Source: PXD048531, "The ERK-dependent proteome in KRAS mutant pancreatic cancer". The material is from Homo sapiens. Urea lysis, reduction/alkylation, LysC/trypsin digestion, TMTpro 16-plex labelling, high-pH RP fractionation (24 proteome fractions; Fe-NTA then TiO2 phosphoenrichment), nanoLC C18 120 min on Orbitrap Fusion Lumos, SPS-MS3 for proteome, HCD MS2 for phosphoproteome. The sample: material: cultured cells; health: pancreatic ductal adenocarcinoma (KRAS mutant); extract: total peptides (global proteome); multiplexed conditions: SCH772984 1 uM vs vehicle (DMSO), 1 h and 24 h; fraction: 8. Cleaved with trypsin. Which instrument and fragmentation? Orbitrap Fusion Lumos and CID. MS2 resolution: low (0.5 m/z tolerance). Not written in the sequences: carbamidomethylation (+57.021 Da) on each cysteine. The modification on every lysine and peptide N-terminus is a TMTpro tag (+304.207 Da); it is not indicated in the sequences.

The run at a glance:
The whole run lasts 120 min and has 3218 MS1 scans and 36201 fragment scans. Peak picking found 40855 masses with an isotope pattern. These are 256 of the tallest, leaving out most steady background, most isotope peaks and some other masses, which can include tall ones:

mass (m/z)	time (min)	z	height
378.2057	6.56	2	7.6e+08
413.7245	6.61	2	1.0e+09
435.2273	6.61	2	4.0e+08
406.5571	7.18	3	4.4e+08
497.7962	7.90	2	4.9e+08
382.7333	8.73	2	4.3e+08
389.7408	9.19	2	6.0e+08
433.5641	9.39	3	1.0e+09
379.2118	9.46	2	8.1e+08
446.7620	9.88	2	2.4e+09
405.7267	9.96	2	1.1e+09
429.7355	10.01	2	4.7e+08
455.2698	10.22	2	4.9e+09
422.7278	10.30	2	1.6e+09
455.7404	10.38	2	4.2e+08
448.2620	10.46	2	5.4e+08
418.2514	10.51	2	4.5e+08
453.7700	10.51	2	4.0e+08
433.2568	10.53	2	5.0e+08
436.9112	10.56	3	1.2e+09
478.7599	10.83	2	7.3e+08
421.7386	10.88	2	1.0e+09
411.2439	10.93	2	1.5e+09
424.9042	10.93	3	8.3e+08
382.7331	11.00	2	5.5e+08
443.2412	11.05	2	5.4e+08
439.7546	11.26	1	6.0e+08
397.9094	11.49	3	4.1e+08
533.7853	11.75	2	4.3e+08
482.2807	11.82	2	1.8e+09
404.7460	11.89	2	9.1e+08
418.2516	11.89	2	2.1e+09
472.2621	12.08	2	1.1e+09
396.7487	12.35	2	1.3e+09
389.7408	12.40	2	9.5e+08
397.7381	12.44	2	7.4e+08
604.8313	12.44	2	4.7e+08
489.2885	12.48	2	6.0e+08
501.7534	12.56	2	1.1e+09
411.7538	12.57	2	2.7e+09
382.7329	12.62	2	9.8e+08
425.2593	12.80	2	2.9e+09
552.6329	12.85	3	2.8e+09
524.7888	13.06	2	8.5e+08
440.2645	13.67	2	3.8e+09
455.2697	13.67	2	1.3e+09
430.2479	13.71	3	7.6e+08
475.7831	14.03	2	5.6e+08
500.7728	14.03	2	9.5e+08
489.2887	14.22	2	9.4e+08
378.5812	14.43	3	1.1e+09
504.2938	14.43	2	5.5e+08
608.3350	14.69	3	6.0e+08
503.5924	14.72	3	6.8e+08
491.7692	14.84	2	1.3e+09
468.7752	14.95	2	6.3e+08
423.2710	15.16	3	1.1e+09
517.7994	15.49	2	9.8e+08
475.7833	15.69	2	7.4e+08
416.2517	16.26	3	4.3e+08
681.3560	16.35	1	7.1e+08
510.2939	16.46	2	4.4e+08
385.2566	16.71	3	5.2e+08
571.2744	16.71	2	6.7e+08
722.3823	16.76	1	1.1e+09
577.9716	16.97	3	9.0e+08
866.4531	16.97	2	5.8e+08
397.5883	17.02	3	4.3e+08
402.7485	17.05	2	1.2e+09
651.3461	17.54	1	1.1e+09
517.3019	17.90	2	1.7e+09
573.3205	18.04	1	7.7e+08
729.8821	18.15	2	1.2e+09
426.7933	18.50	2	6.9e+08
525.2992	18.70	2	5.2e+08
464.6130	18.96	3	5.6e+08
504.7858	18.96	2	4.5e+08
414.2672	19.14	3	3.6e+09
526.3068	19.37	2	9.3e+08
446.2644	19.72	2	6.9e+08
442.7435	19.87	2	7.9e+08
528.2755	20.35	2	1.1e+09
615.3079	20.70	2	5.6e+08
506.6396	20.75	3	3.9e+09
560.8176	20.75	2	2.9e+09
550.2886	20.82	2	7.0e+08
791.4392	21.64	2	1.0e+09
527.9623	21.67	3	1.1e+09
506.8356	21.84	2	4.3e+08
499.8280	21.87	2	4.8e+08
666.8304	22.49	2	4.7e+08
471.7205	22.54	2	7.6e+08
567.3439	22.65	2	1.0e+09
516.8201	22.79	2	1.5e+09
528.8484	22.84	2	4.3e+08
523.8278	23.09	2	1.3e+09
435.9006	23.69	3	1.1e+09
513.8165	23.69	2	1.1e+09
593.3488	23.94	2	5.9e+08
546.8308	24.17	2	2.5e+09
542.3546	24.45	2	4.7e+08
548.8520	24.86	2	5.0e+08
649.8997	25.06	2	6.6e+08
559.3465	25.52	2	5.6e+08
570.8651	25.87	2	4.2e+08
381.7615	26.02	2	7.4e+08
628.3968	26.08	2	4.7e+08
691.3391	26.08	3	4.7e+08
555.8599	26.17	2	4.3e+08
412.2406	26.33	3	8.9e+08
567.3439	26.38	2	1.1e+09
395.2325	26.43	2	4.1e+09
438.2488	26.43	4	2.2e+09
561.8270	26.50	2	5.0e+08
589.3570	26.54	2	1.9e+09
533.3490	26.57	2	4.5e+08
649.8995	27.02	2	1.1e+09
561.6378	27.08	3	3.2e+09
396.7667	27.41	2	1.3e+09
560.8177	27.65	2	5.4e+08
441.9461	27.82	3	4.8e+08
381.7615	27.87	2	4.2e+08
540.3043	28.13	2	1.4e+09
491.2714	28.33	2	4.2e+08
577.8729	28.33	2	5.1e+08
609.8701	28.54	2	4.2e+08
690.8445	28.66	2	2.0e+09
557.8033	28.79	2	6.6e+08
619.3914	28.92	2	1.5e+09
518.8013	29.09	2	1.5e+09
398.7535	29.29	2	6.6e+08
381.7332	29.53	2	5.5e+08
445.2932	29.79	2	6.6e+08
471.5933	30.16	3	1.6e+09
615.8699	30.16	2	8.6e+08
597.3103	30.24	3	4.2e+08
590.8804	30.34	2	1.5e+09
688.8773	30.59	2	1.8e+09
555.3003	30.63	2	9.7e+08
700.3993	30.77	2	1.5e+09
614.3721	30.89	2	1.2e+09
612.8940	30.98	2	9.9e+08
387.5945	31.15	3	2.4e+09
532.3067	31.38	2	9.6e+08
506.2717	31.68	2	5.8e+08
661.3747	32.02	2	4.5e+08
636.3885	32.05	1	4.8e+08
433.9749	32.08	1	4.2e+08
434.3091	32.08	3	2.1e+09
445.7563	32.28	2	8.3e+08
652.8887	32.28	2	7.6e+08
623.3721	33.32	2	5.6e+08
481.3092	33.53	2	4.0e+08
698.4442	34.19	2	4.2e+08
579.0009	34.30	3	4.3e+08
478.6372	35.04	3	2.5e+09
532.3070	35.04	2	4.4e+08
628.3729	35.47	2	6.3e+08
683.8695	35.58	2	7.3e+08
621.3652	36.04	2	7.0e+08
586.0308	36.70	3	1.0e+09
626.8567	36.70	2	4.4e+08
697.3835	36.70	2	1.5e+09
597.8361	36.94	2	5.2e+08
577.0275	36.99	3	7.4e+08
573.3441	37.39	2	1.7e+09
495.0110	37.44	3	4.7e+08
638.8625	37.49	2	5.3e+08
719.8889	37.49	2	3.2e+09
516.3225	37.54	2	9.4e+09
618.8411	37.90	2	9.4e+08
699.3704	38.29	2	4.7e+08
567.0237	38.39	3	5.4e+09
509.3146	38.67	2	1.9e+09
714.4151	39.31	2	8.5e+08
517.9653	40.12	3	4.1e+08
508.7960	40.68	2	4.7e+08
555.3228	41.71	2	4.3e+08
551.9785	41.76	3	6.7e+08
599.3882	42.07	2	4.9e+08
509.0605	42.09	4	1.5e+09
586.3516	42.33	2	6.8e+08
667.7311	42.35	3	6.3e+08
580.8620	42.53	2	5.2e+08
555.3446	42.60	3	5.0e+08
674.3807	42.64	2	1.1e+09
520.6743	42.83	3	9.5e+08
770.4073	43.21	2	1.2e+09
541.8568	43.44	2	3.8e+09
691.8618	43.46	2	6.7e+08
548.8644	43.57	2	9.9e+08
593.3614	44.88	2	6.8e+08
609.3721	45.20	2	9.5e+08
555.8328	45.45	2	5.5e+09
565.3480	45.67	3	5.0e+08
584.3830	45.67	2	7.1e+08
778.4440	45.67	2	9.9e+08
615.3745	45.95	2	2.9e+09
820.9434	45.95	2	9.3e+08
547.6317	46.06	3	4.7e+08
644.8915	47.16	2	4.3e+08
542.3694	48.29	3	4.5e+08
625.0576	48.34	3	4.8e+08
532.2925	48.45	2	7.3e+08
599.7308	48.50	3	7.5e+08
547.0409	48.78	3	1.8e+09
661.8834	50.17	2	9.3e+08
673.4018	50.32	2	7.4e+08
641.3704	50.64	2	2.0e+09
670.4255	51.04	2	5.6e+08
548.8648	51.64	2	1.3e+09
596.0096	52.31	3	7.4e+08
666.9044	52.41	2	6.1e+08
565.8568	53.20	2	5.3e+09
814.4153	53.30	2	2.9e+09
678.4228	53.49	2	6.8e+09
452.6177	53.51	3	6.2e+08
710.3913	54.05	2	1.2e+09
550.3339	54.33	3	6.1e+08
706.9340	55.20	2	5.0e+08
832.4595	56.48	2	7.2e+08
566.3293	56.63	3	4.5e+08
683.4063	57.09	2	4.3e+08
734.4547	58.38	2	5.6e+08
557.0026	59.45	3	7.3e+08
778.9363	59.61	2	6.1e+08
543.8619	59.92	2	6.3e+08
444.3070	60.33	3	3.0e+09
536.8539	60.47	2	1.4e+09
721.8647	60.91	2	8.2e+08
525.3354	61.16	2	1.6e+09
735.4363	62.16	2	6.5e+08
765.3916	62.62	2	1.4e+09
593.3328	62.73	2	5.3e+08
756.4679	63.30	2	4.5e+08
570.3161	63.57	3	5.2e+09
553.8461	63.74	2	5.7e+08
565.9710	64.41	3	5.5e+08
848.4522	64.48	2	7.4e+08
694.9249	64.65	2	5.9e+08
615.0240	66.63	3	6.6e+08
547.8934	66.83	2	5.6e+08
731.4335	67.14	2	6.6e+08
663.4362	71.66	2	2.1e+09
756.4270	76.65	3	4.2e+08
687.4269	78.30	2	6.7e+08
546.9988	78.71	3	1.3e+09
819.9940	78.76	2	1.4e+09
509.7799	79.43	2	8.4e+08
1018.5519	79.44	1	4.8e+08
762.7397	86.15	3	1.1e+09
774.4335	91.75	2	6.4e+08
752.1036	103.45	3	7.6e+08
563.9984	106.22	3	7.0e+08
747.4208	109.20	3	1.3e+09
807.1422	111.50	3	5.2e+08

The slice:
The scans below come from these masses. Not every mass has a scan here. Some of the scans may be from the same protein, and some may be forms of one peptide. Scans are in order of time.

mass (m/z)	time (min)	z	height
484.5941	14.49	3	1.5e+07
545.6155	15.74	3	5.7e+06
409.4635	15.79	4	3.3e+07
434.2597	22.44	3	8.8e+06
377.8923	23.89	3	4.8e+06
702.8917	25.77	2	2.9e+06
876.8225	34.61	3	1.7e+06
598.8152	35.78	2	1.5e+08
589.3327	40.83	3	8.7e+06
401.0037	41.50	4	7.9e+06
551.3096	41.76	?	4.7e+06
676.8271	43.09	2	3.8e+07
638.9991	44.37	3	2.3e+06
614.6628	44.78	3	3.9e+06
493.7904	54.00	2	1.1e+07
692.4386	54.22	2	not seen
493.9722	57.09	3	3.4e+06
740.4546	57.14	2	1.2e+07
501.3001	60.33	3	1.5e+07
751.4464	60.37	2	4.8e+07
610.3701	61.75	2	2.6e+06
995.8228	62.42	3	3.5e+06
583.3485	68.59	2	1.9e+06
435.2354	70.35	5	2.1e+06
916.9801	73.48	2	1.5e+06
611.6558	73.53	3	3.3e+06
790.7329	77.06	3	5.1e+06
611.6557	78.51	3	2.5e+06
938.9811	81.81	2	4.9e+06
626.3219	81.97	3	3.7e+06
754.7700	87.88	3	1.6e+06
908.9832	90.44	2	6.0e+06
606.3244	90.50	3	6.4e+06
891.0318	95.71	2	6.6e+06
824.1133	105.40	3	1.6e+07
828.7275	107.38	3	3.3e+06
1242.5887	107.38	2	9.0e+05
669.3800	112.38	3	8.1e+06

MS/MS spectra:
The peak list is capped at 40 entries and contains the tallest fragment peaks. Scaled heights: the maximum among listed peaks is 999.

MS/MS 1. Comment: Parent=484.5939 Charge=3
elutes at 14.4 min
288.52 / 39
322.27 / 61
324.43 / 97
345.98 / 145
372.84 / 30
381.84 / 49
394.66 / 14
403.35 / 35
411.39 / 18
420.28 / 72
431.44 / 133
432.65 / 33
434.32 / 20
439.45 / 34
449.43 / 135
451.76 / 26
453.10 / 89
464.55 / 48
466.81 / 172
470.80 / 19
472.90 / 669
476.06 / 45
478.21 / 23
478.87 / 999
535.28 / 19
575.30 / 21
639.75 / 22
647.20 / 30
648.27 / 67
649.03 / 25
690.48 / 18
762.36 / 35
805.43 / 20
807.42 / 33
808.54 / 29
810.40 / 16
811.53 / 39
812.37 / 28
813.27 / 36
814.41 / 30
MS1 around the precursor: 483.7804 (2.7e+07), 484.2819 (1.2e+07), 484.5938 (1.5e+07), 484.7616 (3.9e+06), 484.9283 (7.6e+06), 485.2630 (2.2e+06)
Ranking:
1) RADDDRFPR: doubtful
Identified fragments: y4 = 575.30 | y5(2+) = 345.98 | y6 = 805.43 | y6(2+) = 403.35 | b3(2+) = 324.43 | b4 = 762.36 | b4(2+) = 381.84 | b5(2+) = 439.45 | p-H2O(3+) = 478.87

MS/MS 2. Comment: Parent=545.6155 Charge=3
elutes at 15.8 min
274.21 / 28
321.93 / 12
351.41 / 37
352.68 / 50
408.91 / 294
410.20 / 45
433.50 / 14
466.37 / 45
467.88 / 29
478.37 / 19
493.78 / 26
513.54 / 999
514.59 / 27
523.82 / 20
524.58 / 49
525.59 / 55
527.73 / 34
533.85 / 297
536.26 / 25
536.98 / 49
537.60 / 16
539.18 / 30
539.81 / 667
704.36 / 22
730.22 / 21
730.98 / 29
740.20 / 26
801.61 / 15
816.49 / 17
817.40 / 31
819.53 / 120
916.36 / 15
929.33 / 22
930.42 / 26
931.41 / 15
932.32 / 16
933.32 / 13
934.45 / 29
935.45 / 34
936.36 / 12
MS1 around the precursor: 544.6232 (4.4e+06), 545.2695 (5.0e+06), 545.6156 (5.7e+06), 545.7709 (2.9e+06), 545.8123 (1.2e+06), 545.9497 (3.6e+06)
Ranking:
1) RGADDDRPSWR: confident
Identified fragments: y5(2+) = 351.41 | y6 = 816.49 | y6(2+) = 408.91 | y7(2+) = 466.37 | y8(2+) = 523.82 | b4 = 704.36 | b4(2+) = 352.68 | b5 = 819.53 | b5(2+) = 410.20 | b6 = 934.45 | b6(2+) = 467.88 | b10(2+) = 730.98 | p-H2O(3+) = 539.81

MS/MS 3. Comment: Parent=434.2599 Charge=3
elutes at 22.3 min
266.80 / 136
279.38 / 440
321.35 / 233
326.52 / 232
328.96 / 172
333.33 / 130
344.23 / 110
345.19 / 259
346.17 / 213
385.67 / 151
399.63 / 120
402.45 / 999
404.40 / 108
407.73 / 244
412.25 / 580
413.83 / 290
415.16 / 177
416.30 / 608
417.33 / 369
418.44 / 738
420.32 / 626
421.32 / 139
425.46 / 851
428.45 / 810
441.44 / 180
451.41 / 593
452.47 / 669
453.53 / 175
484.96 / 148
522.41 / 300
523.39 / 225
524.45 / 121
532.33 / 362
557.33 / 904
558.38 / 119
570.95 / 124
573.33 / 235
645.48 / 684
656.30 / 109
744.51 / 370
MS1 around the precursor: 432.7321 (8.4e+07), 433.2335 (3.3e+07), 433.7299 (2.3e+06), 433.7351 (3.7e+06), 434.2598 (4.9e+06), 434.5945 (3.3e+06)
Ranking:
1) VQLVHSGTR: confident
Identified fragments: y3 = 333.33 | y4 = 420.32 | y5 = 557.33 | y5(2+) = 279.38 | y6 = 656.30 | y6(2+) = 328.96 | b1 = 404.40 | b2 = 532.33 | b3 = 645.48 | b4 = 744.51 | b5(2+) = 441.44 | b6(2+) = 484.96 | p-H2O(3+) = 428.45 | y4+i = 421.32 | y5+i = 558.38

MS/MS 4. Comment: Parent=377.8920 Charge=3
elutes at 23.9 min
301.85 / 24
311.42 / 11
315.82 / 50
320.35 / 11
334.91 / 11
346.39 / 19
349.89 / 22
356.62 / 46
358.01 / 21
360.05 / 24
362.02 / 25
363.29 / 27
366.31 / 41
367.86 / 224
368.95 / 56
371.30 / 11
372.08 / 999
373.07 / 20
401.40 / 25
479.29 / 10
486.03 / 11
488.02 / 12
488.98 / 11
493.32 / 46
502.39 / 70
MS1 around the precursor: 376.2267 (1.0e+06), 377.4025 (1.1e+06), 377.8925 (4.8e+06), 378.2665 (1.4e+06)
Ranking:
1) GMHTIIR: confident
Identified fragments: y3 = 401.40 | y4 = 502.39 | b2 = 493.32 | p-H2O(3+) = 372.08

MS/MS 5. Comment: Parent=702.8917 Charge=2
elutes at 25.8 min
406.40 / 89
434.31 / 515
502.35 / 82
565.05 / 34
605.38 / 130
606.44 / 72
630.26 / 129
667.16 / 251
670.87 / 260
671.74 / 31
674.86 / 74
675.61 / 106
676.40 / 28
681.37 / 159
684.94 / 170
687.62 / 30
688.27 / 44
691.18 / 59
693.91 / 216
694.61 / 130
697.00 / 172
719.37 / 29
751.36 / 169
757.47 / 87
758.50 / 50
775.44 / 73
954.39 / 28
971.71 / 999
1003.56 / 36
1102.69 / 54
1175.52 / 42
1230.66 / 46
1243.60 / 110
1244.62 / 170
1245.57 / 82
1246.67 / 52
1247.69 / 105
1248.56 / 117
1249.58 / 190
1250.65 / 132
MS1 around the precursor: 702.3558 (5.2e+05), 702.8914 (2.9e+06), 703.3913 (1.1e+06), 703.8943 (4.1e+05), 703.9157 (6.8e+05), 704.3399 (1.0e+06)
Ranking:
1) EPVSTNAVQR: confident
Identified fragments: y6 = 688.27 | y7 = 775.44 | y9 = 971.71 | b1 = 434.31 | b3 = 630.26 | b7 = 1003.56 | b8 = 1102.69 | b9 = 1230.66 | y7-H2O = 757.47 | y9-NH3 = 954.39 | a1 = 406.40 | p-H2O(2+) = 693.91

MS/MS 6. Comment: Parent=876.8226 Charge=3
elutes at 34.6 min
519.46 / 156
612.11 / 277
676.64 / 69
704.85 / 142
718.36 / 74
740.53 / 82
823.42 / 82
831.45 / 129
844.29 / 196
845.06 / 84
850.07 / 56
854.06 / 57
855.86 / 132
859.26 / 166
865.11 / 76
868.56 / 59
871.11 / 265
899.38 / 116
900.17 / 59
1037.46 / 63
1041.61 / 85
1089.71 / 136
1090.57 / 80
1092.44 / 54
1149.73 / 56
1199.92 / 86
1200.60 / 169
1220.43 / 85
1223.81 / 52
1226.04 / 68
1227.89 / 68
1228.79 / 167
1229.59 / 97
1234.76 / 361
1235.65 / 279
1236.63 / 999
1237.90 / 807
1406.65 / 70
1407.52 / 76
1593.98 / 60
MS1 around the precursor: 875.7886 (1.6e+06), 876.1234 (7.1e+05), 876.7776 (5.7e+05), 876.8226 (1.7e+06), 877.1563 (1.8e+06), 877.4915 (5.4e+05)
Ranking:
1) NQGGGLSSSGAGEGQGPKK: confident
Identified fragments: y4 = 1037.46 | y6(2+) = 612.11 | y7(2+) = 676.64 | y8(2+) = 704.85 | y9(2+) = 740.53 | y12(2+) = 855.86 | y13(2+) = 899.38 | y17(2+) = 1041.61 | b5 = 718.36 | b6 = 831.45 | b9 = 1092.44 | b10 = 1149.73 | b11 = 1220.43 | b13 = 1406.65 | b18(2+) = 1089.71 | y4(2+) or a2 = 519.46 | p-H2O(3+) = 871.11 | b13+i = 1407.52

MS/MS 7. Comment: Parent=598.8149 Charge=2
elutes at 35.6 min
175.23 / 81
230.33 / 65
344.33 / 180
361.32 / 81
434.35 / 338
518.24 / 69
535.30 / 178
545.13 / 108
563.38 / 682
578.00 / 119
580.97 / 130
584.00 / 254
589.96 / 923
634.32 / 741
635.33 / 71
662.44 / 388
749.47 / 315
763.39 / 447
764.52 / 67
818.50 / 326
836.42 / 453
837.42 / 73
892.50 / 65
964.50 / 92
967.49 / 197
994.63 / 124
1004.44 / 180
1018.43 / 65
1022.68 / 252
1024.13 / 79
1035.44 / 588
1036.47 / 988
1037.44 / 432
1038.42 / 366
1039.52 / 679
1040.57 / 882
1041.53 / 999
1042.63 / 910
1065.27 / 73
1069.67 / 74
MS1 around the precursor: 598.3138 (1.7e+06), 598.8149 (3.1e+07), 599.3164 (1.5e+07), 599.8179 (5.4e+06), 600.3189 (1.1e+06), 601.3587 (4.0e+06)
Ranking:
1) EEVSSWR: confident
Identified fragments: y1 = 175.23 | y2 = 361.32 | y4 = 535.30 | y5 = 634.32 | y6 = 763.39 | b1 = 434.35 | b2 = 563.38 | b3 = 662.44 | b4 = 749.47 | b5 = 836.42 | b6 = 1022.68 | y2-NH3 = 344.33 | y4-NH3 = 518.24 | b5-H2O = 818.50 | b6-H2O = 1004.44 | a6 = 994.63 | p-H2O(2+) = 589.96 | y5+i = 635.33 | y6+i = 764.52 | b5+i = 837.42

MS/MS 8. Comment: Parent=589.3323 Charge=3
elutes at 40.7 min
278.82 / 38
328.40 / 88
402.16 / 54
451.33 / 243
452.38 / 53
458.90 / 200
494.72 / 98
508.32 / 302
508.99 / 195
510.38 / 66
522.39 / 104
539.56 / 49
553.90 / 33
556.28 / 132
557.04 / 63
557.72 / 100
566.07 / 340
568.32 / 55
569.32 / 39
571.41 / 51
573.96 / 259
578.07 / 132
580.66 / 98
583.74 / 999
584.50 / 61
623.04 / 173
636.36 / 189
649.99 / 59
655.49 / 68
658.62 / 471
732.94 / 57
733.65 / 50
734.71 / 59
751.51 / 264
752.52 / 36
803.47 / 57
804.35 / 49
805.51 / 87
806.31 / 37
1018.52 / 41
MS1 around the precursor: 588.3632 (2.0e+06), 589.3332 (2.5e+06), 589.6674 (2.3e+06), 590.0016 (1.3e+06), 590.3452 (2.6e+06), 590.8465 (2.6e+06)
Ranking:
1) NHVFNVDNAK: confident
Identified fragments: y1 = 451.33 | y2 = 522.39 | y3 = 636.36 | y4 = 751.51 | b2(2+) = 278.82 | b3 = 655.49 | b3(2+) = 328.40 | b5(2+) = 458.90 | b6(2+) = 508.32 | b7(2+) = 566.07 | b8(2+) = 623.04 | b9(2+) = 658.62 | b2 or y7(2+) = 556.28 | p-H2O(3+) = 583.74 | y1+i = 452.38 | y4+i = 752.52

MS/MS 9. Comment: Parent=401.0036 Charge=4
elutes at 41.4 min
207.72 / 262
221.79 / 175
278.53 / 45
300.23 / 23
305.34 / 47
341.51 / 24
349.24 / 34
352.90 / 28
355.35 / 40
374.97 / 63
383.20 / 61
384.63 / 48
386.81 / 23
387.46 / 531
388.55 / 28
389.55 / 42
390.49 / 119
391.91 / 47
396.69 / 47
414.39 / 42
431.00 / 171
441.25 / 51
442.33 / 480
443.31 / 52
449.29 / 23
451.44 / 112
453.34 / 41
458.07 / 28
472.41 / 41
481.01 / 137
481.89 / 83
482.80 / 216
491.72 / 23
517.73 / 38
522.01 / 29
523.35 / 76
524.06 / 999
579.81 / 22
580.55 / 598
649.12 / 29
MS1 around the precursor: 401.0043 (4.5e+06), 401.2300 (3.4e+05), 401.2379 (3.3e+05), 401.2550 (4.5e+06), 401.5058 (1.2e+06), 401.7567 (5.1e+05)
Ranking:
1) HLWRPGVK: fairly confident
Identified fragments: y1 = 451.44 | y4(2+) = 352.90 | y5(2+) = 431.00 | y6(2+) = 524.06 | y7(2+) = 580.55 | y7(3+) = 387.46 | b1 = 442.33 | b1(2+) = 221.79 | b4(2+) = 449.29 | b1+i = 443.31

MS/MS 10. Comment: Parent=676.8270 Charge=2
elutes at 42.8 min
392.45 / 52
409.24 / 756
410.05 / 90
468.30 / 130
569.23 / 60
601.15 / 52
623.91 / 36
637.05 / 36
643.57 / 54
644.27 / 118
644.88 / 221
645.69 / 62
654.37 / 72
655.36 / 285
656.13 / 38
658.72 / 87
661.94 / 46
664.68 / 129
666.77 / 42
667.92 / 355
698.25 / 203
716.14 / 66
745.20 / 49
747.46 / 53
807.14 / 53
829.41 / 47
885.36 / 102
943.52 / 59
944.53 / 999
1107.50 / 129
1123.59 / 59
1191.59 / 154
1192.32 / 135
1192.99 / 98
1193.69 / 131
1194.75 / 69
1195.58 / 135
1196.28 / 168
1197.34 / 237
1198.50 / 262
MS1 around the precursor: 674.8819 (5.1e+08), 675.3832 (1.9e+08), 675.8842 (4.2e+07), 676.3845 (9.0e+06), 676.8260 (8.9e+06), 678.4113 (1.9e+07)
Ranking:
1) YTEMDYAR: confident
Identified fragments: y3 = 409.24 | y5 = 655.36 | y7 = 885.36 | b1 = 468.30 | b2 = 569.23 | b3 = 698.25 | b4 = 829.41 | b5 = 944.53 | b6 = 1107.50 | p-H2O(2+) = 667.92 | y3+i = 410.05

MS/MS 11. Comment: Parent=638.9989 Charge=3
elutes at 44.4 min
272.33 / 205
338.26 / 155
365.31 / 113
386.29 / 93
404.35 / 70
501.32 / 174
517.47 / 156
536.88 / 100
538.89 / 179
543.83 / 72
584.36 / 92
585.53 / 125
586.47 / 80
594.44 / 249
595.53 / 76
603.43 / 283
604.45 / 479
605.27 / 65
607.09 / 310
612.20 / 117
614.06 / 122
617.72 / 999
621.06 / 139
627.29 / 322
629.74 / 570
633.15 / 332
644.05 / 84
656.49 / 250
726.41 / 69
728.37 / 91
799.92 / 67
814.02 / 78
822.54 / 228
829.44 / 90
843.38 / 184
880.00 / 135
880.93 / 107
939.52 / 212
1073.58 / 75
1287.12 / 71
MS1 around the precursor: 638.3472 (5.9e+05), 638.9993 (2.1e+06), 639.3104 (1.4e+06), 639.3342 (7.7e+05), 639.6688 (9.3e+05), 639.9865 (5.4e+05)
Ranking:
1) VLSPQDQDVQDNPR: confident
Identified fragments: y2 = 272.33 | y3 = 386.29 | y4 = 501.32 | y5 = 629.74 | y6 = 728.37 | y7 = 843.38 | y9(2+) = 543.83 | y11(2+) = 656.49 | b1 = 404.35 | b2 = 517.47 | b3 = 604.45 | b5 = 829.44 | b7(2+) = 536.88 | b8(2+) = 594.44 | b9(2+) = 644.05 | b12(2+) = 822.54 | b8-H2O(2+) = 585.53 | p-H2O(3+) = 633.15 | b3+i = 605.27

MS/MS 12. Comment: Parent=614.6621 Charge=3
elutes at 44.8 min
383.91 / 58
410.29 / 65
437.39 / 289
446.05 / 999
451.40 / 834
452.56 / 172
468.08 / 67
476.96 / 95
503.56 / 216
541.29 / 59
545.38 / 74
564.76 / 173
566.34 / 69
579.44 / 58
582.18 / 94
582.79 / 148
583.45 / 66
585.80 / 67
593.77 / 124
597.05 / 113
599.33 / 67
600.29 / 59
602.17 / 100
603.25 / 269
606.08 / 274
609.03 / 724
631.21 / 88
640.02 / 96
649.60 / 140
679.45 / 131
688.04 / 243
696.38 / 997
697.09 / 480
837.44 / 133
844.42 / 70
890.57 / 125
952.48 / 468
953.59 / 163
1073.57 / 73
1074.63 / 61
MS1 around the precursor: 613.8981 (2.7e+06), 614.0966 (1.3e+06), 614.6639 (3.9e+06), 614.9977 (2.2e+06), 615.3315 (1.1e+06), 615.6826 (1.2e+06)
Ranking:
1) TDSASADPDNLK: fairly confident
Identified fragments: y1 = 451.40 | y5 = 890.57 | y5(2+) = 446.05 | y6(2+) = 503.56 | b4 = 679.45 | b6 = 837.44 | b7 = 952.48 | b7(2+) = 476.96 | b10(2+) = 640.02 | b11(2+) = 696.38 | b6-H2O(2+) = 410.29 | b9(2+) or y8(2+) = 582.79 | p-H2O(3+) = 609.03 | y1+i = 452.56 | b7+i = 953.59

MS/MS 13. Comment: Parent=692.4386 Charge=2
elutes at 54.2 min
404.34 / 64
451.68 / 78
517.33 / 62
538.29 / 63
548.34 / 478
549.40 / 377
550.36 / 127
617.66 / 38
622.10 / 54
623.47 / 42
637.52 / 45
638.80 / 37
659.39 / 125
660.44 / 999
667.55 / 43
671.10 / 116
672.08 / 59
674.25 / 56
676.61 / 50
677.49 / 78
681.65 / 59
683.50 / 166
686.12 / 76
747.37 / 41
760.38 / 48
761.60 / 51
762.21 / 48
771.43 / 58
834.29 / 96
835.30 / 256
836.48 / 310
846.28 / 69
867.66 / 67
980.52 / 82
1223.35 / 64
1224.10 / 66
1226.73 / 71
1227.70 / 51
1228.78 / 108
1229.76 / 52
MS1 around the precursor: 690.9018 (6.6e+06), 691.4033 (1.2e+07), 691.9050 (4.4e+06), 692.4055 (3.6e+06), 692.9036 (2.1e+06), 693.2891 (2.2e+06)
Ranking:
1) VLTEVSK: leaning
2) VITEVSK: doubtful
Identified fragments under the best match: y2 = 538.29 | y3 = 637.52 | y5 = 867.66 | y6 = 980.52 | b1 = 404.34 | b2 = 517.33 | b4 = 747.37 | p-H2O(2+) = 683.50

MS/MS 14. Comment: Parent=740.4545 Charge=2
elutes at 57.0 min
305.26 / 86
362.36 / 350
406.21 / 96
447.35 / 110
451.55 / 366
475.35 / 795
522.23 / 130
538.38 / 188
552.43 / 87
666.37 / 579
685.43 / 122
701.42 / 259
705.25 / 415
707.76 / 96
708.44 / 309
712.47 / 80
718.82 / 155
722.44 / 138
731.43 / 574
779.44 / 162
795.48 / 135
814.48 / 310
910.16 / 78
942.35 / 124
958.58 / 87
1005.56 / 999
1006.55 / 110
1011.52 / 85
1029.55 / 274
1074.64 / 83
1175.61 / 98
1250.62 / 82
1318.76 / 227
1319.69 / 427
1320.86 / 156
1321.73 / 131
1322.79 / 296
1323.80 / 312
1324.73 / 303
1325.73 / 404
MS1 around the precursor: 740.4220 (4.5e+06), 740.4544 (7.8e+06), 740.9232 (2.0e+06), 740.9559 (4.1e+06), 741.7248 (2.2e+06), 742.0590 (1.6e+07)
Ranking:
1) GLPLEGSAK: confident
Identified fragments: y2 = 522.23 | y4 = 666.37 | y5 = 795.48 | y7 = 1005.56 | b1 = 362.36 | b2 = 475.35 | b4 = 685.43 | b5 = 814.48 | b7 = 958.58 | b8 = 1029.55 | b8-H2O = 1011.52 | a2 = 447.35 | p-H2O(2+) = 731.43 | y7+i = 1006.55

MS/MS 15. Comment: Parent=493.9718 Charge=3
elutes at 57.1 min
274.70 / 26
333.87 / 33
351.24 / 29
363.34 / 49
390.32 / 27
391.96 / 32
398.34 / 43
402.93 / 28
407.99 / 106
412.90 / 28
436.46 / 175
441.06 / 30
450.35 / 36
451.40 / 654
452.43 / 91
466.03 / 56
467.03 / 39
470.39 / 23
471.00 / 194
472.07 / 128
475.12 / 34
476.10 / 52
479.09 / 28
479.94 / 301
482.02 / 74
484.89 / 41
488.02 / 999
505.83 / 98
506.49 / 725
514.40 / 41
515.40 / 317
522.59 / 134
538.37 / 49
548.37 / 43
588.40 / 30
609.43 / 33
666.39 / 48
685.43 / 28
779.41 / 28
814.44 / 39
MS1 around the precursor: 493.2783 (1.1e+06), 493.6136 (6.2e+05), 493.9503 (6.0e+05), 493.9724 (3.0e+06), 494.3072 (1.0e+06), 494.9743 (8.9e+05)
The same neutral mass as scan 14, at another charge and at about the same time. The peaks in common include scan 14's b4, b5, y2 and y4.
Ranking:
1) GLPLEGSAK: confident
Identified fragments: y1 = 451.40 | y2 = 522.59 | y3 = 609.43 | y4 = 666.39 | y4(2+) = 333.87 | y5(2+) = 398.34 | b4 = 685.43 | b5 = 814.44 | b5(2+) = 407.99 | b6(2+) = 436.46 | b7(2+) = 479.94 | b8(2+) = 515.40 | b7-H2O(2+) = 471.00 | b8-H2O(2+) = 506.49 | p-H2O(3+) = 488.02 | y1+i = 452.43

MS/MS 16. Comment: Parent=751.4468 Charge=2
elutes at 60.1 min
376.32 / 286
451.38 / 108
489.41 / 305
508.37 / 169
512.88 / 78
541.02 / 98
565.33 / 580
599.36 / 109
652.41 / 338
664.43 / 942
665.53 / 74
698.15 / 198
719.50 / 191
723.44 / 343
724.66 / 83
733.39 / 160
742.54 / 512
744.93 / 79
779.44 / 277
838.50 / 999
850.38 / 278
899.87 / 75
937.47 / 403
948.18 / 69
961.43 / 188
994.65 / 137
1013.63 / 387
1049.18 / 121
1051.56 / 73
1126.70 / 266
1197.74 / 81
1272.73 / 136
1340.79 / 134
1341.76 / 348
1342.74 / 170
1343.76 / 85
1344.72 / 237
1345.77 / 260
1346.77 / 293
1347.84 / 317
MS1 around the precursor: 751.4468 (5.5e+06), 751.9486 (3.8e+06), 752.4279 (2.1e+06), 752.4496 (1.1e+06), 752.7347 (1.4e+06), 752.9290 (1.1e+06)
Ranking:
1) ALYADVGGK: confident
Identified fragments: y1 = 451.38 | y2 = 508.37 | y3 = 565.33 | y4 = 664.43 | y5 = 779.44 | y6 = 850.38 | y7 = 1013.63 | y8 = 1126.70 | b1 = 376.32 | b2 = 489.41 | b3 = 652.41 | b4 = 723.44 | b5 = 838.50 | b6 = 937.47 | b7 = 994.65 | b8 = 1051.56 | p-H2O(2+) = 742.54 | y4+i = 665.53

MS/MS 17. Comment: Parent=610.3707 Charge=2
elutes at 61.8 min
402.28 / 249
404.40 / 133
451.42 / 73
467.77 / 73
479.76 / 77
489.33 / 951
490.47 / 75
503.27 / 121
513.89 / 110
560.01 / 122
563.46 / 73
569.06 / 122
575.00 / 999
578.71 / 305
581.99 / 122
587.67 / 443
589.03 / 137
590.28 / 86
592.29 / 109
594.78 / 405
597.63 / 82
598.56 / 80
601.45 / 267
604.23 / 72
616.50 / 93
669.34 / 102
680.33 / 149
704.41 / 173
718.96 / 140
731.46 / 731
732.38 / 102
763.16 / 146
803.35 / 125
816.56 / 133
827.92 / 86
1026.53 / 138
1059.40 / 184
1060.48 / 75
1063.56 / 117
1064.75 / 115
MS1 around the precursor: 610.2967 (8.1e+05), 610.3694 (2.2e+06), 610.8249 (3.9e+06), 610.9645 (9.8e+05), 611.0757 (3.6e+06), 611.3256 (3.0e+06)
Ranking:
1) VVIDLGGSR: fairly confident
Identified fragments: y5 = 489.33 | y6 = 604.23 | y8 = 816.56 | b1 = 404.40 | b2 = 503.27 | b3 = 616.50 | b4 = 731.46 | p-H2O(2+) = 601.45 | y5+i = 490.47 | b4+i = 732.38

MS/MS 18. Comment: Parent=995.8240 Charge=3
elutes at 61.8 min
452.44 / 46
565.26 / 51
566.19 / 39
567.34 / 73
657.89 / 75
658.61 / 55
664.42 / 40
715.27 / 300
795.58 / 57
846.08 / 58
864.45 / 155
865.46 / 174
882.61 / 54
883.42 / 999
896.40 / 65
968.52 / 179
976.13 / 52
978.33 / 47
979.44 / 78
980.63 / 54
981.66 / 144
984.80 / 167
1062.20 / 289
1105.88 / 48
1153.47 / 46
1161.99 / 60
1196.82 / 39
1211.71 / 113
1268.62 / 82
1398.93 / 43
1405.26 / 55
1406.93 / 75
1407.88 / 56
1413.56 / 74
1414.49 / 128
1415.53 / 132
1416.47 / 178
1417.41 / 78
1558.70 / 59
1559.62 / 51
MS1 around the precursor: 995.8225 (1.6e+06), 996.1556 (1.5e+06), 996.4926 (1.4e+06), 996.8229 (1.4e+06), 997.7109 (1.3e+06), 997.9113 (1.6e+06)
Ranking:
1) ERPTPSLNN[Deamidated]NCTTSEDSLVLYNR: tentative
2) ERPTPSLN[Deamidated]NNCTTSEDSLVLYNR: doubtful
3) ERPTPSLNNN[Deamidated]CTTSEDSLVLYNR: doubtful
Identified fragments under the best match: y4 = 565.26 | y5 = 664.42 | y7 = 864.45 | y8 = 979.44 | b9(2+) = 657.89 | b10(2+) = 715.27 | y8+i = 980.63

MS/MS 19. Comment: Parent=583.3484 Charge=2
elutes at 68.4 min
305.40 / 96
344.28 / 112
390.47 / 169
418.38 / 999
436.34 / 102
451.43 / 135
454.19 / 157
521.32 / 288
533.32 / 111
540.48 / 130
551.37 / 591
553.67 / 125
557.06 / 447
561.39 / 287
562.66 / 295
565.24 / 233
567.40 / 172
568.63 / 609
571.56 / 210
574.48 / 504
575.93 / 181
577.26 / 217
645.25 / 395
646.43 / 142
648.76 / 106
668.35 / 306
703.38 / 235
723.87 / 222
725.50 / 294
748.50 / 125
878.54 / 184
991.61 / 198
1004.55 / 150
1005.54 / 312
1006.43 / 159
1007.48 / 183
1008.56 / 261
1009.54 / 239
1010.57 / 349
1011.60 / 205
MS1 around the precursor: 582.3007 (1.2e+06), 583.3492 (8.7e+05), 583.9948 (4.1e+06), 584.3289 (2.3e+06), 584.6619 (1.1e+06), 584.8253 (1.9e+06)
Ranking:
1) SEFPLLR: fairly confident
Identified fragments: y5 = 645.25 | b2 = 521.32 | b3 = 668.35 | b5 = 878.54 | b6 = 991.61 | p-H2O(2+) = 574.48 | y5+i = 646.43

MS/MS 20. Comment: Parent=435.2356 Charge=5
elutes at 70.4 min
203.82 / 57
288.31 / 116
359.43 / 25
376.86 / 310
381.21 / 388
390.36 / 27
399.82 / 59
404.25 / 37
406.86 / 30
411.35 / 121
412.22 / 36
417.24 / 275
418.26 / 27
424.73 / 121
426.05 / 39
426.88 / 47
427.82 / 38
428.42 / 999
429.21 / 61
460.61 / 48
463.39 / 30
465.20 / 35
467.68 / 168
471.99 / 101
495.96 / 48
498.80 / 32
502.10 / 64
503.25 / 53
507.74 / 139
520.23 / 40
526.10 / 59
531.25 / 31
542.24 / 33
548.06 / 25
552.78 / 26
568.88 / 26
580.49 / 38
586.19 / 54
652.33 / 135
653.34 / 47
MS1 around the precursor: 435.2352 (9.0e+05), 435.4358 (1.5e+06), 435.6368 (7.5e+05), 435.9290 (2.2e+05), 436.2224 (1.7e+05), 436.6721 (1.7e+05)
Ranking: no confident match

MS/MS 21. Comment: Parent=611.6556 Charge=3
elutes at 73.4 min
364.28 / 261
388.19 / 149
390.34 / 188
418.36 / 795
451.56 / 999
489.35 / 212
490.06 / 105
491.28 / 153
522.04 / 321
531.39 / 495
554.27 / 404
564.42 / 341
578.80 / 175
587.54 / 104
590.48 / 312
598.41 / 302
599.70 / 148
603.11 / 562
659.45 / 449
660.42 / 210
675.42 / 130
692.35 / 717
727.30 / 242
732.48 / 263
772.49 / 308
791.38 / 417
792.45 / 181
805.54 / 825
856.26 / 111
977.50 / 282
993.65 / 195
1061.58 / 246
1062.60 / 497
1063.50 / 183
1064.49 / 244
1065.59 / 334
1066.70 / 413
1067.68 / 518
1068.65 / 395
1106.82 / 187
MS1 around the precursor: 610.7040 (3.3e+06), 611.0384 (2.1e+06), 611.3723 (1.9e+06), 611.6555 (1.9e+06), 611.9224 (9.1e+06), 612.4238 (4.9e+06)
Ranking:
1) NLQMWEEM[Oxidation]K: confident
Identified fragments: y1 = 451.56 | y2 = 598.41 | y3 = 727.30 | y3(2+) = 364.28 | y4 = 856.26 | y5(2+) = 522.04 | y6(2+) = 587.54 | b4 = 791.38 | b5 = 977.50 | b5(2+) = 489.35 | b6(2+) = 554.27 | b4+i = 792.45

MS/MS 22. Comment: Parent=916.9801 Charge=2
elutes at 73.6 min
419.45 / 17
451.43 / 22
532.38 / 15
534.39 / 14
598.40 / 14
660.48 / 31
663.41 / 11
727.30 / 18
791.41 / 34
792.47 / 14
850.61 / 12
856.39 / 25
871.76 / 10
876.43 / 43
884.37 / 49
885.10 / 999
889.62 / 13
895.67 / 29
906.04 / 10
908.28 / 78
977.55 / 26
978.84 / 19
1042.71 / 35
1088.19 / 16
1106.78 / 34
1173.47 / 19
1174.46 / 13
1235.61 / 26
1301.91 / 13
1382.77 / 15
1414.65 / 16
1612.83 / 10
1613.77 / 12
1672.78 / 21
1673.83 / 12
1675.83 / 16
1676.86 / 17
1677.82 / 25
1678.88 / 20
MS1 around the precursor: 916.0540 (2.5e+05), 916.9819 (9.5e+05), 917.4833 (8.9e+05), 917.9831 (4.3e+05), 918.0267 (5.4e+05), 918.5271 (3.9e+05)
Same neutral mass as scan 21, in a different charge state and at about the same time. Recurring here: scan 21's b4, b5, y1, y2 and y4.
Ranking:
1) NLQMWEEM[Oxidation]K: confident
Identified fragments: y1 = 451.43 | y2 = 598.40 | y4 = 856.39 | y5 = 1042.71 | b3 = 660.48 | b4 = 791.41 | b5 = 977.55 | b6 = 1106.78 | b7 = 1235.61 | p-H2O(2+) = 908.28 | b4+i = 792.47

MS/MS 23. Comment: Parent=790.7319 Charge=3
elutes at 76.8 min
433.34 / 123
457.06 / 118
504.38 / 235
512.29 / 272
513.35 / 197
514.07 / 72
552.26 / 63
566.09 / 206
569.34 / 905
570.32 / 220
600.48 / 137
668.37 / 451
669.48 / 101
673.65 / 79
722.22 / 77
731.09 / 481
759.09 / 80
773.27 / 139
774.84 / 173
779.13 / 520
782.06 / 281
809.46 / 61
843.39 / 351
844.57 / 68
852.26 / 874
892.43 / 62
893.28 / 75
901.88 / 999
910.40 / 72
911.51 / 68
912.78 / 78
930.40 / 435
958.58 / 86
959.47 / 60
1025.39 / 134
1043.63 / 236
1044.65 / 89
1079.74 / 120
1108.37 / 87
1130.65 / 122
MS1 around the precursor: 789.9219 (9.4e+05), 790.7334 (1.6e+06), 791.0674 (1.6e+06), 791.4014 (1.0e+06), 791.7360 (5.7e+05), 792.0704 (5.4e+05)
Ranking:
1) QAPELSLSSQDLEVGGNQGH: confident
Identified fragments: y5 = 512.29 | y6 = 569.34 | y7 = 668.37 | y9 = 910.40 | y10 = 1025.39 | b1 = 433.34 | b2 = 504.38 | b7 = 1043.63 | b8 = 1130.65 | b8(2+) = 566.09 | b10(2+) = 673.65 | b11(2+) = 731.09 | b13(2+) = 852.26 | b14(2+) = 901.88 | b16(2+) = 958.58 | b18(2+) = 1079.74 | b19(2+) = 1108.37 | y6-NH3 = 552.26 | b5 or b13-H2O(2+) = 843.39 | b15(2+) or b6 = 930.40 | y6+i = 570.32 | y7+i = 669.48 | b7+i = 1044.65

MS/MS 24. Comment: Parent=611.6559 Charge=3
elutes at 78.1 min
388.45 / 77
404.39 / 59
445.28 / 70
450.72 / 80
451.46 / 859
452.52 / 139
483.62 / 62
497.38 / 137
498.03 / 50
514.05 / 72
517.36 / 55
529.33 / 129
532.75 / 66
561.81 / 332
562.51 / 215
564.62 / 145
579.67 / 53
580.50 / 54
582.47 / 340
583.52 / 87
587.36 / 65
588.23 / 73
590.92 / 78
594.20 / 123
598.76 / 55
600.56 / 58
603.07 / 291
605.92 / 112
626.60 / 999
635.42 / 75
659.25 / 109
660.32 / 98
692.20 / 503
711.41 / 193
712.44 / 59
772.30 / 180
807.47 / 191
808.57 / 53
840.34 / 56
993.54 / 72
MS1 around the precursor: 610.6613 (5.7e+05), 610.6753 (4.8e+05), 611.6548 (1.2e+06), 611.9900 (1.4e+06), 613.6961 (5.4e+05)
Ranking:
1) NLQM[Oxidation]WEEMK: confident
Identified fragments: y1 = 451.46 | y2 = 582.47 | y3 = 711.41 | y4 = 840.34 | y5(2+) = 514.05 | y6(2+) = 587.36 | b4 = 807.47 | b4(2+) = 404.39 | b5 = 993.54 | b5(2+) = 497.38 | b6(2+) = 561.81 | b7(2+) = 626.60 | b8(2+) = 692.20 | p-H2O(3+) = 605.92 | y1+i = 452.52 | y2+i = 583.52 | y3+i = 712.44 | b4+i = 808.57

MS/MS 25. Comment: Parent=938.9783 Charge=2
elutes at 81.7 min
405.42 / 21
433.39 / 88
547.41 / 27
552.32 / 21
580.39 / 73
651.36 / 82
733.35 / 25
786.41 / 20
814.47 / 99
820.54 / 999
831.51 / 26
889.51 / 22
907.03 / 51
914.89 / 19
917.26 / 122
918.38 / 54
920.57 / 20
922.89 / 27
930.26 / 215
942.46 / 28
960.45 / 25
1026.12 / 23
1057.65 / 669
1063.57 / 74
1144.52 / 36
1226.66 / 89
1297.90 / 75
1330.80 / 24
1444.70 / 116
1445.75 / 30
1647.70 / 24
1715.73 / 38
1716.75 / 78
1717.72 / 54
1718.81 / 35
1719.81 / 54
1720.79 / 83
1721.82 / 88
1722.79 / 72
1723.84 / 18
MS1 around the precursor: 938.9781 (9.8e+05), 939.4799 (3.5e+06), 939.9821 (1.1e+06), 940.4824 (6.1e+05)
Ranking:
1) QFAYQN[Deamidated]SWGLTTR: confident
Identified fragments: y5 = 547.41 | y6 = 733.35 | y7 = 820.54 | y9 = 1063.57 | y10 = 1226.66 | y12 = 1444.70 | b1 = 433.39 | b2 = 580.39 | b3 = 651.36 | b4 = 814.47 | b5 = 942.46 | b6 = 1057.65 | b7 = 1144.52 | b8 = 1330.80 | a1 = 405.42 | a2 = 552.32 | a4 = 786.41 | p-H2O(2+) = 930.26 | y12+i = 1445.75

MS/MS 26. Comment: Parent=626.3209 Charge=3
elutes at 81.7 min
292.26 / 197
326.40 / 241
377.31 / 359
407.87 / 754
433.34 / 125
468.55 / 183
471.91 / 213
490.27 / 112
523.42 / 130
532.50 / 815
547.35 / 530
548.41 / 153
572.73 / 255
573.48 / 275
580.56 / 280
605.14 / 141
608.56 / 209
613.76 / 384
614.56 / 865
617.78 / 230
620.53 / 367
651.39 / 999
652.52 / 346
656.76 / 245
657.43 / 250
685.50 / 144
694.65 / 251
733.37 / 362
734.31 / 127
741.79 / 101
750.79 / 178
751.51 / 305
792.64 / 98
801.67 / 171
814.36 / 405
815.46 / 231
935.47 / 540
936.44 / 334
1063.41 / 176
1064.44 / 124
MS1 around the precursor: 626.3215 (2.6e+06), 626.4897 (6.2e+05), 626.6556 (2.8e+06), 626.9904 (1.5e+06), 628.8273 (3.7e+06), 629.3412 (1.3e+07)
The same neutral mass as scan 25, in a different charge state and at about the same time. Recurring here: scan 25's b1, b3, b4, y5, y6 and y9.
Ranking:
1) QFAYQN[Deamidated]SWGLTTR: fairly confident
Identified fragments: y3 = 377.31 | y4 = 490.27 | y5 = 547.35 | y6 = 733.37 | y8 = 935.47 | y8(2+) = 468.55 | y9 = 1063.41 | y9(2+) = 532.50 | y10(2+) = 613.76 | b1 = 433.34 | b3 = 651.39 | b3(2+) = 326.40 | b4 = 814.36 | b4(2+) = 407.87 | b5(2+) = 471.91 | b7(2+) = 572.73 | b9(2+) = 694.65 | b10(2+) = 750.79 | b11(2+) = 801.67 | y9-H2O(2+) = 523.42 | b9-H2O(2+) = 685.50 | b11-H2O(2+) = 792.64 | p-H2O(3+) = 620.53 | y5+i = 548.41 | b3+i = 652.52 | y6+i = 734.31 | b4+i = 815.46 | y8+i = 936.44 | y9+i = 1064.44

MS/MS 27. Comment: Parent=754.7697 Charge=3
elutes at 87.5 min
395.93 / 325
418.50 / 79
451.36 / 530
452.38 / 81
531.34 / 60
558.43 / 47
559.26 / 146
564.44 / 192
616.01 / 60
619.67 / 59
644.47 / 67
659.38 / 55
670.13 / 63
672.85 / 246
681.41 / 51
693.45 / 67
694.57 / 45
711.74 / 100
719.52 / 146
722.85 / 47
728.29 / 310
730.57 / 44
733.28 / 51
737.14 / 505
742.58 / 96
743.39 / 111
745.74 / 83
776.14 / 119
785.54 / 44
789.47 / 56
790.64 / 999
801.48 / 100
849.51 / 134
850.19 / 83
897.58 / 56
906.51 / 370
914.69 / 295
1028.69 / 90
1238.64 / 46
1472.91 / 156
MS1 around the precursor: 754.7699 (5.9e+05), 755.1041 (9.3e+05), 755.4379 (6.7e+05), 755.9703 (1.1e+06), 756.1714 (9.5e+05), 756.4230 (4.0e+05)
Ranking:
1) IIQAAINSDGGQPEIK: confident
Identified fragments: y1 = 451.36 | y2 = 564.44 | y3 = 693.45 | y4 = 790.64 | y4(2+) = 395.93 | b1 = 418.50 | b2 = 531.34 | b3 = 659.38 | b4 = 730.57 | b5 = 801.48 | b6 = 914.69 | b7 = 1028.69 | b8(2+) = 558.43 | b9(2+) = 616.01 | b10(2+) = 644.47 | b11(2+) = 672.85 | b12 = 1472.91 | b12(2+) = 737.14 | b13(2+) = 785.54 | b14(2+) = 850.19 | b15(2+) = 906.51 | b12-H2O(2+) = 728.29 | y1+i = 452.38

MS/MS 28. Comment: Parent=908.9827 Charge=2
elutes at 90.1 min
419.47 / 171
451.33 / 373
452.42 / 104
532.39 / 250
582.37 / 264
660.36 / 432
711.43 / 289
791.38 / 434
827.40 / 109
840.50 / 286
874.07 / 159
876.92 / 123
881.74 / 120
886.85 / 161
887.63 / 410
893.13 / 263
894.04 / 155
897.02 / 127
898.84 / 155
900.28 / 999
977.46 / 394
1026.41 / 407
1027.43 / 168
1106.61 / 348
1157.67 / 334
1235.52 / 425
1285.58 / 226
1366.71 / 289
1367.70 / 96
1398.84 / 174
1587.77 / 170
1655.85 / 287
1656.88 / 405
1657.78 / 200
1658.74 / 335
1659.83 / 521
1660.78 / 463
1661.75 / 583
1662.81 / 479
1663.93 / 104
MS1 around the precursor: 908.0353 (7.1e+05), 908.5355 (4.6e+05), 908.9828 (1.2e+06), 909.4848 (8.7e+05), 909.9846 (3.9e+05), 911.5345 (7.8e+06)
Relative to scan 21, this peptide measures about 15.99 Da lighter. Recurring here: that scan's b4, b5 and y1. Shifted by that mass: that scan's y2 to 582.37, y3 to 711.43, y4 to 840.50.
Ranking:
1) NLQMWEEMK: confident
Identified fragments: y1 = 451.33 | y2 = 582.37 | y3 = 711.43 | y4 = 840.50 | y5 = 1026.41 | y6 = 1157.67 | y7 = 1285.58 | y8 = 1398.84 | b1 = 419.47 | b2 = 532.39 | b3 = 660.36 | b4 = 791.38 | b5 = 977.46 | b6 = 1106.61 | b7 = 1235.52 | b8 = 1366.71 | p-H2O(2+) = 900.28 | y1+i = 452.42 | y5+i = 1027.43 | b8+i = 1367.70

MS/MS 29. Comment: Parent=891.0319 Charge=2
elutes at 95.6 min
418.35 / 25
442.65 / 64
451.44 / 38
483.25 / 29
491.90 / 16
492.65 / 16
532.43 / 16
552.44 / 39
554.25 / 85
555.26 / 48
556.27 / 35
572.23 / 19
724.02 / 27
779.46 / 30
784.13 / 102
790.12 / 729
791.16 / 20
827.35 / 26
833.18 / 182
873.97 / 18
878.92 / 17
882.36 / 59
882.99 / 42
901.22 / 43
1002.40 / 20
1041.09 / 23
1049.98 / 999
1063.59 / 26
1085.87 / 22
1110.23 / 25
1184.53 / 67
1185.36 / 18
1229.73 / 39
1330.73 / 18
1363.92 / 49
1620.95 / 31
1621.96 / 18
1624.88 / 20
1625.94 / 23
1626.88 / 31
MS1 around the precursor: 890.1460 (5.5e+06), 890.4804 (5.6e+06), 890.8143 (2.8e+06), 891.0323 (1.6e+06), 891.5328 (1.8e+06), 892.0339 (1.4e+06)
Ranking:
1) INWGNLNITK: leaning
Identified fragments: y1 = 451.44 | y2 = 552.44 | y4 = 779.46 | y7 = 1063.59 | y9 = 1363.92 | b1 = 418.35 | b2 = 532.43 | b6 = 1002.40 | b8 = 1229.73 | b9 = 1330.73

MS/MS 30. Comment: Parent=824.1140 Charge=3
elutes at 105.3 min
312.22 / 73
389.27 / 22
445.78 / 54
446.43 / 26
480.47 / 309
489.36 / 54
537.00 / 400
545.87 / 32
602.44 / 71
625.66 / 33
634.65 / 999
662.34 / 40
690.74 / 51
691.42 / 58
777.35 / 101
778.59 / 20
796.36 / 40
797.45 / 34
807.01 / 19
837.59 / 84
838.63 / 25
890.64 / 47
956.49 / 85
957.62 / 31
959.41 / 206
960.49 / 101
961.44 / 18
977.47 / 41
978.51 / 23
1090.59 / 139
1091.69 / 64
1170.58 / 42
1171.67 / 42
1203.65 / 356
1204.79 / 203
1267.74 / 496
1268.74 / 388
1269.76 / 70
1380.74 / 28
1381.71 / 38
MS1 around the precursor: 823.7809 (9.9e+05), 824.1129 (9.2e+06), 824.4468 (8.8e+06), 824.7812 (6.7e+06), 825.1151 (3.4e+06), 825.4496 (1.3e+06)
Ranking:
1) NNEDISIIPPLFTVSVDHR: confident
Identified fragments: y2 = 312.22 | y9(2+) = 537.00 | y10 = 1170.58 | y11 = 1267.74 | y11(2+) = 634.65 | y12 = 1380.74 | b3 = 662.34 | b4 = 777.35 | b5(2+) = 445.78 | b6 = 977.47 | b7 = 1090.59 | b8 = 1203.65 | y7-NH3 = 796.36 | b6-H2O = 959.41 | b6+i = 978.51 | b7+i = 1091.69 | b8+i = 1204.79 | y11+i = 1268.74

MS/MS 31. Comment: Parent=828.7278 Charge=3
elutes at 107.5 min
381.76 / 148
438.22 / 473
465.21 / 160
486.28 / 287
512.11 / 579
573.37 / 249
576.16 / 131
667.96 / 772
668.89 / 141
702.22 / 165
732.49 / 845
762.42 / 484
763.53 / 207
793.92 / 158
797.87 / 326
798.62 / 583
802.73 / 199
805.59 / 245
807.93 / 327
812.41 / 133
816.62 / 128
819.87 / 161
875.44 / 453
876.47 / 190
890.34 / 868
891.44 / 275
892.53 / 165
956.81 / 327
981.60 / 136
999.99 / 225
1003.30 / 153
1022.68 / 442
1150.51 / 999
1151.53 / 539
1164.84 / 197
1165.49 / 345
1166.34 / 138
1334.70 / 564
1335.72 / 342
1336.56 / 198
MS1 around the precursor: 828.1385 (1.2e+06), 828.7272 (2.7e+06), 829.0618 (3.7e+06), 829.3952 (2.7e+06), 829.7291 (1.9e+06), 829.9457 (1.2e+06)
Ranking:
1) CPEALFQPSFLGMESCGIH: confident
Identified fragments: y4 = 486.28 | y5 = 573.37 | y6 = 702.22 | y8 = 890.34 | y10 = 1150.51 | y14(2+) = 805.59 | b1 = 465.21 | b4 = 762.42 | b4(2+) = 381.76 | b5 = 875.44 | b6 = 1022.68 | b11(2+) = 797.87 | b14(2+) = 956.81 | b15(2+) = 999.99 | b18(2+) = 1165.49 | y10(2+) or b7(2+) = 576.16 | y12(2+) or b9(2+) = 667.96 | b9 or y12 = 1334.70 | b4+i = 763.53 | b5+i = 876.47 | y8+i = 891.44 | y10+i = 1151.53

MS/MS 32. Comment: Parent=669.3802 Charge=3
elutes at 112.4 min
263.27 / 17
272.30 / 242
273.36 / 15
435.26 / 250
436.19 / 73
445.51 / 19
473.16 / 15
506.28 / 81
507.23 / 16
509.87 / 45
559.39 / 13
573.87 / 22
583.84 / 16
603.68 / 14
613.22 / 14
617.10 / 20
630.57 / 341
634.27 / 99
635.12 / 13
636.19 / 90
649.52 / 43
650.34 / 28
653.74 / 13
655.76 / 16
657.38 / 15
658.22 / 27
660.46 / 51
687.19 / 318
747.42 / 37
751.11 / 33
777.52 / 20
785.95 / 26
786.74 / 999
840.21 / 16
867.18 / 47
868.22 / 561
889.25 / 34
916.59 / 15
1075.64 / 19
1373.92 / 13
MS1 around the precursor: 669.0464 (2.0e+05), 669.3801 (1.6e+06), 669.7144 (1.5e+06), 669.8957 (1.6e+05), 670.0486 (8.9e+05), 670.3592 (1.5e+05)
Ranking:
1) DLATALEQLLQAYPR: fairly confident
Identified fragments: y2 = 272.30 | y3 = 435.26 | y4 = 506.28 | y5 = 634.27 | y6 = 747.42 | b7(2+) = 509.87 | b8(2+) = 573.87 | b9(2+) = 630.57 | b10(2+) = 687.19 | b11(2+) = 751.11 | b12(2+) = 786.74 | b13(2+) = 868.22 | b12-H2O(2+) = 777.52 | y3+i = 436.19 | y4+i = 507.23 | y5+i = 635.12

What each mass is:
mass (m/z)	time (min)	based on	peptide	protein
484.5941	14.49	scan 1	RADDDRFPR (only a guess)	EIF3A, if the peptide is right
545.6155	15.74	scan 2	RGADDDRPSWR	EIF3A
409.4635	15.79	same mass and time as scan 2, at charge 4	RGADDDRPSWR	EIF3A
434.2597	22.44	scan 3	VQLVHSGTR	SMG1
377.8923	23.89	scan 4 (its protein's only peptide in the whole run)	GMHTIIR	UCKL1 (rests on one peptide)
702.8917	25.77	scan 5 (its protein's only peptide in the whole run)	EPVSTNAVQR	RPUSD4 (rests on one peptide)
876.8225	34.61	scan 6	NQGGGLSSSGAGEGQGPKK	EPRS1
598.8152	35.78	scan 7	EEVSSWR	EIF3A
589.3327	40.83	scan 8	NHVFNVDNAK	SMG1
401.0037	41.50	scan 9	HLWRPGVK	SEC14L1 (or a close relative)
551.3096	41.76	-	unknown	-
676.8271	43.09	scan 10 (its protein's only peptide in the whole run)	YTEMDYAR	MRTO4 (rests on one peptide)
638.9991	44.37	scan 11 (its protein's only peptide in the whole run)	VLSPQDQDVQDNPR	METTL15 (rests on one peptide)
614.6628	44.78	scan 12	TDSASADPDNLK	SMG1
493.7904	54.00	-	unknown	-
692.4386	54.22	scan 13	VLTEVSK (I or L uncertain)	KMT2A (or a close relative)
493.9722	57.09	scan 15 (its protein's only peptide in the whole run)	GLPLEGSAK	RBBP5 (rests on one peptide)
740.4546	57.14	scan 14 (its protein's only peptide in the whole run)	GLPLEGSAK	RBBP5 (rests on one peptide)
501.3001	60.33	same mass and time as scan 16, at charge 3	ALYADVGGK	SSR4
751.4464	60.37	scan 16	ALYADVGGK	SSR4
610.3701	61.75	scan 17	VVIDLGGSR	DOP1B
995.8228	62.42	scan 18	ERPTPSLNN[Deamidated]NCTTSEDSLVLYNR (only a guess)	EPRS1, if the peptide is right
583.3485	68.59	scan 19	SEFPLLR	DOP1B
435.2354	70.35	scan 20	unknown	-
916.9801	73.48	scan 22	NLQMWEEM[Oxidation]K	EPRS1
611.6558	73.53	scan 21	NLQMWEEM[Oxidation]K	EPRS1
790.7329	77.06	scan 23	QAPELSLSSQDLEVGGNQGH	DFFA
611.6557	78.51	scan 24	NLQM[Oxidation]WEEMK	EPRS1
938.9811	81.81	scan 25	QFAYQN[Deamidated]SWGLTTR	EPRS1
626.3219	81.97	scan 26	QFAYQN[Deamidated]SWGLTTR	EPRS1
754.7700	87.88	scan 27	IIQAAINSDGGQPEIK	KMT2A
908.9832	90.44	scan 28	NLQMWEEMK	EPRS1
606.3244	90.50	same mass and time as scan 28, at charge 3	NLQMWEEMK	EPRS1
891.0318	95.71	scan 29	INWGNLNITK (uncertain)	EPRS1, if the peptide is right
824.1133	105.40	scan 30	NNEDISIIPPLFTVSVDHR	SSR4
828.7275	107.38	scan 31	CPEALFQPSFLGMESCGIH	ACTG1 (or a close relative)
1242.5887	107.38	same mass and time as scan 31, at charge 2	CPEALFQPSFLGMESCGIH	ACTG1 (or a close relative)
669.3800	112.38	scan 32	DLATALEQLLQAYPR	BID

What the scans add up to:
- Scans 2 and 7: 2 peptides of Eukaryotic translation initiation factor 3 subunit A (EIF3A, Q14152). These scans cover residues 980-990 and 1305-1311 of its 1382 residues. Scan 1 may belong here too.
- Scans 3, 8 and 12: 3 peptides of Serine/threonine-protein kinase SMG1 (SMG1, Q96Q15). These scans cover residues 32-43, 599-608 and 804-812 of its 3661 residues.
- Scans 6, 21, 22, 24, 25, 26 and 28: 3 peptides of Bifunctional glutamate/proline--tRNA ligase (EPRS1, P07814). These scans cover residues 319-327, 992-1010 and 1266-1278 of its 1512 residues. Scans 18 and 29 may belong here too.
- Scans 13 and 27: 2 peptides of Histone-lysine N-methyltransferase 2A (KMT2A, Q03164). These scans cover residues 1693-1699 and 1733-1748 of its 3969 residues. 1 of the peptides could also come from a close relative.
- Scans 16 and 30: 2 peptides of Translocon-associated protein subunit delta (SSR4, P51571). These scans cover residues 65-73 and 121-139 of its 173 residues.
- Scans 17 and 19: 2 peptides of Protein DOP1B (DOP1B, Q9Y3R5). These scans cover residues 735-743 and 2227-2233 of its 2298 residues.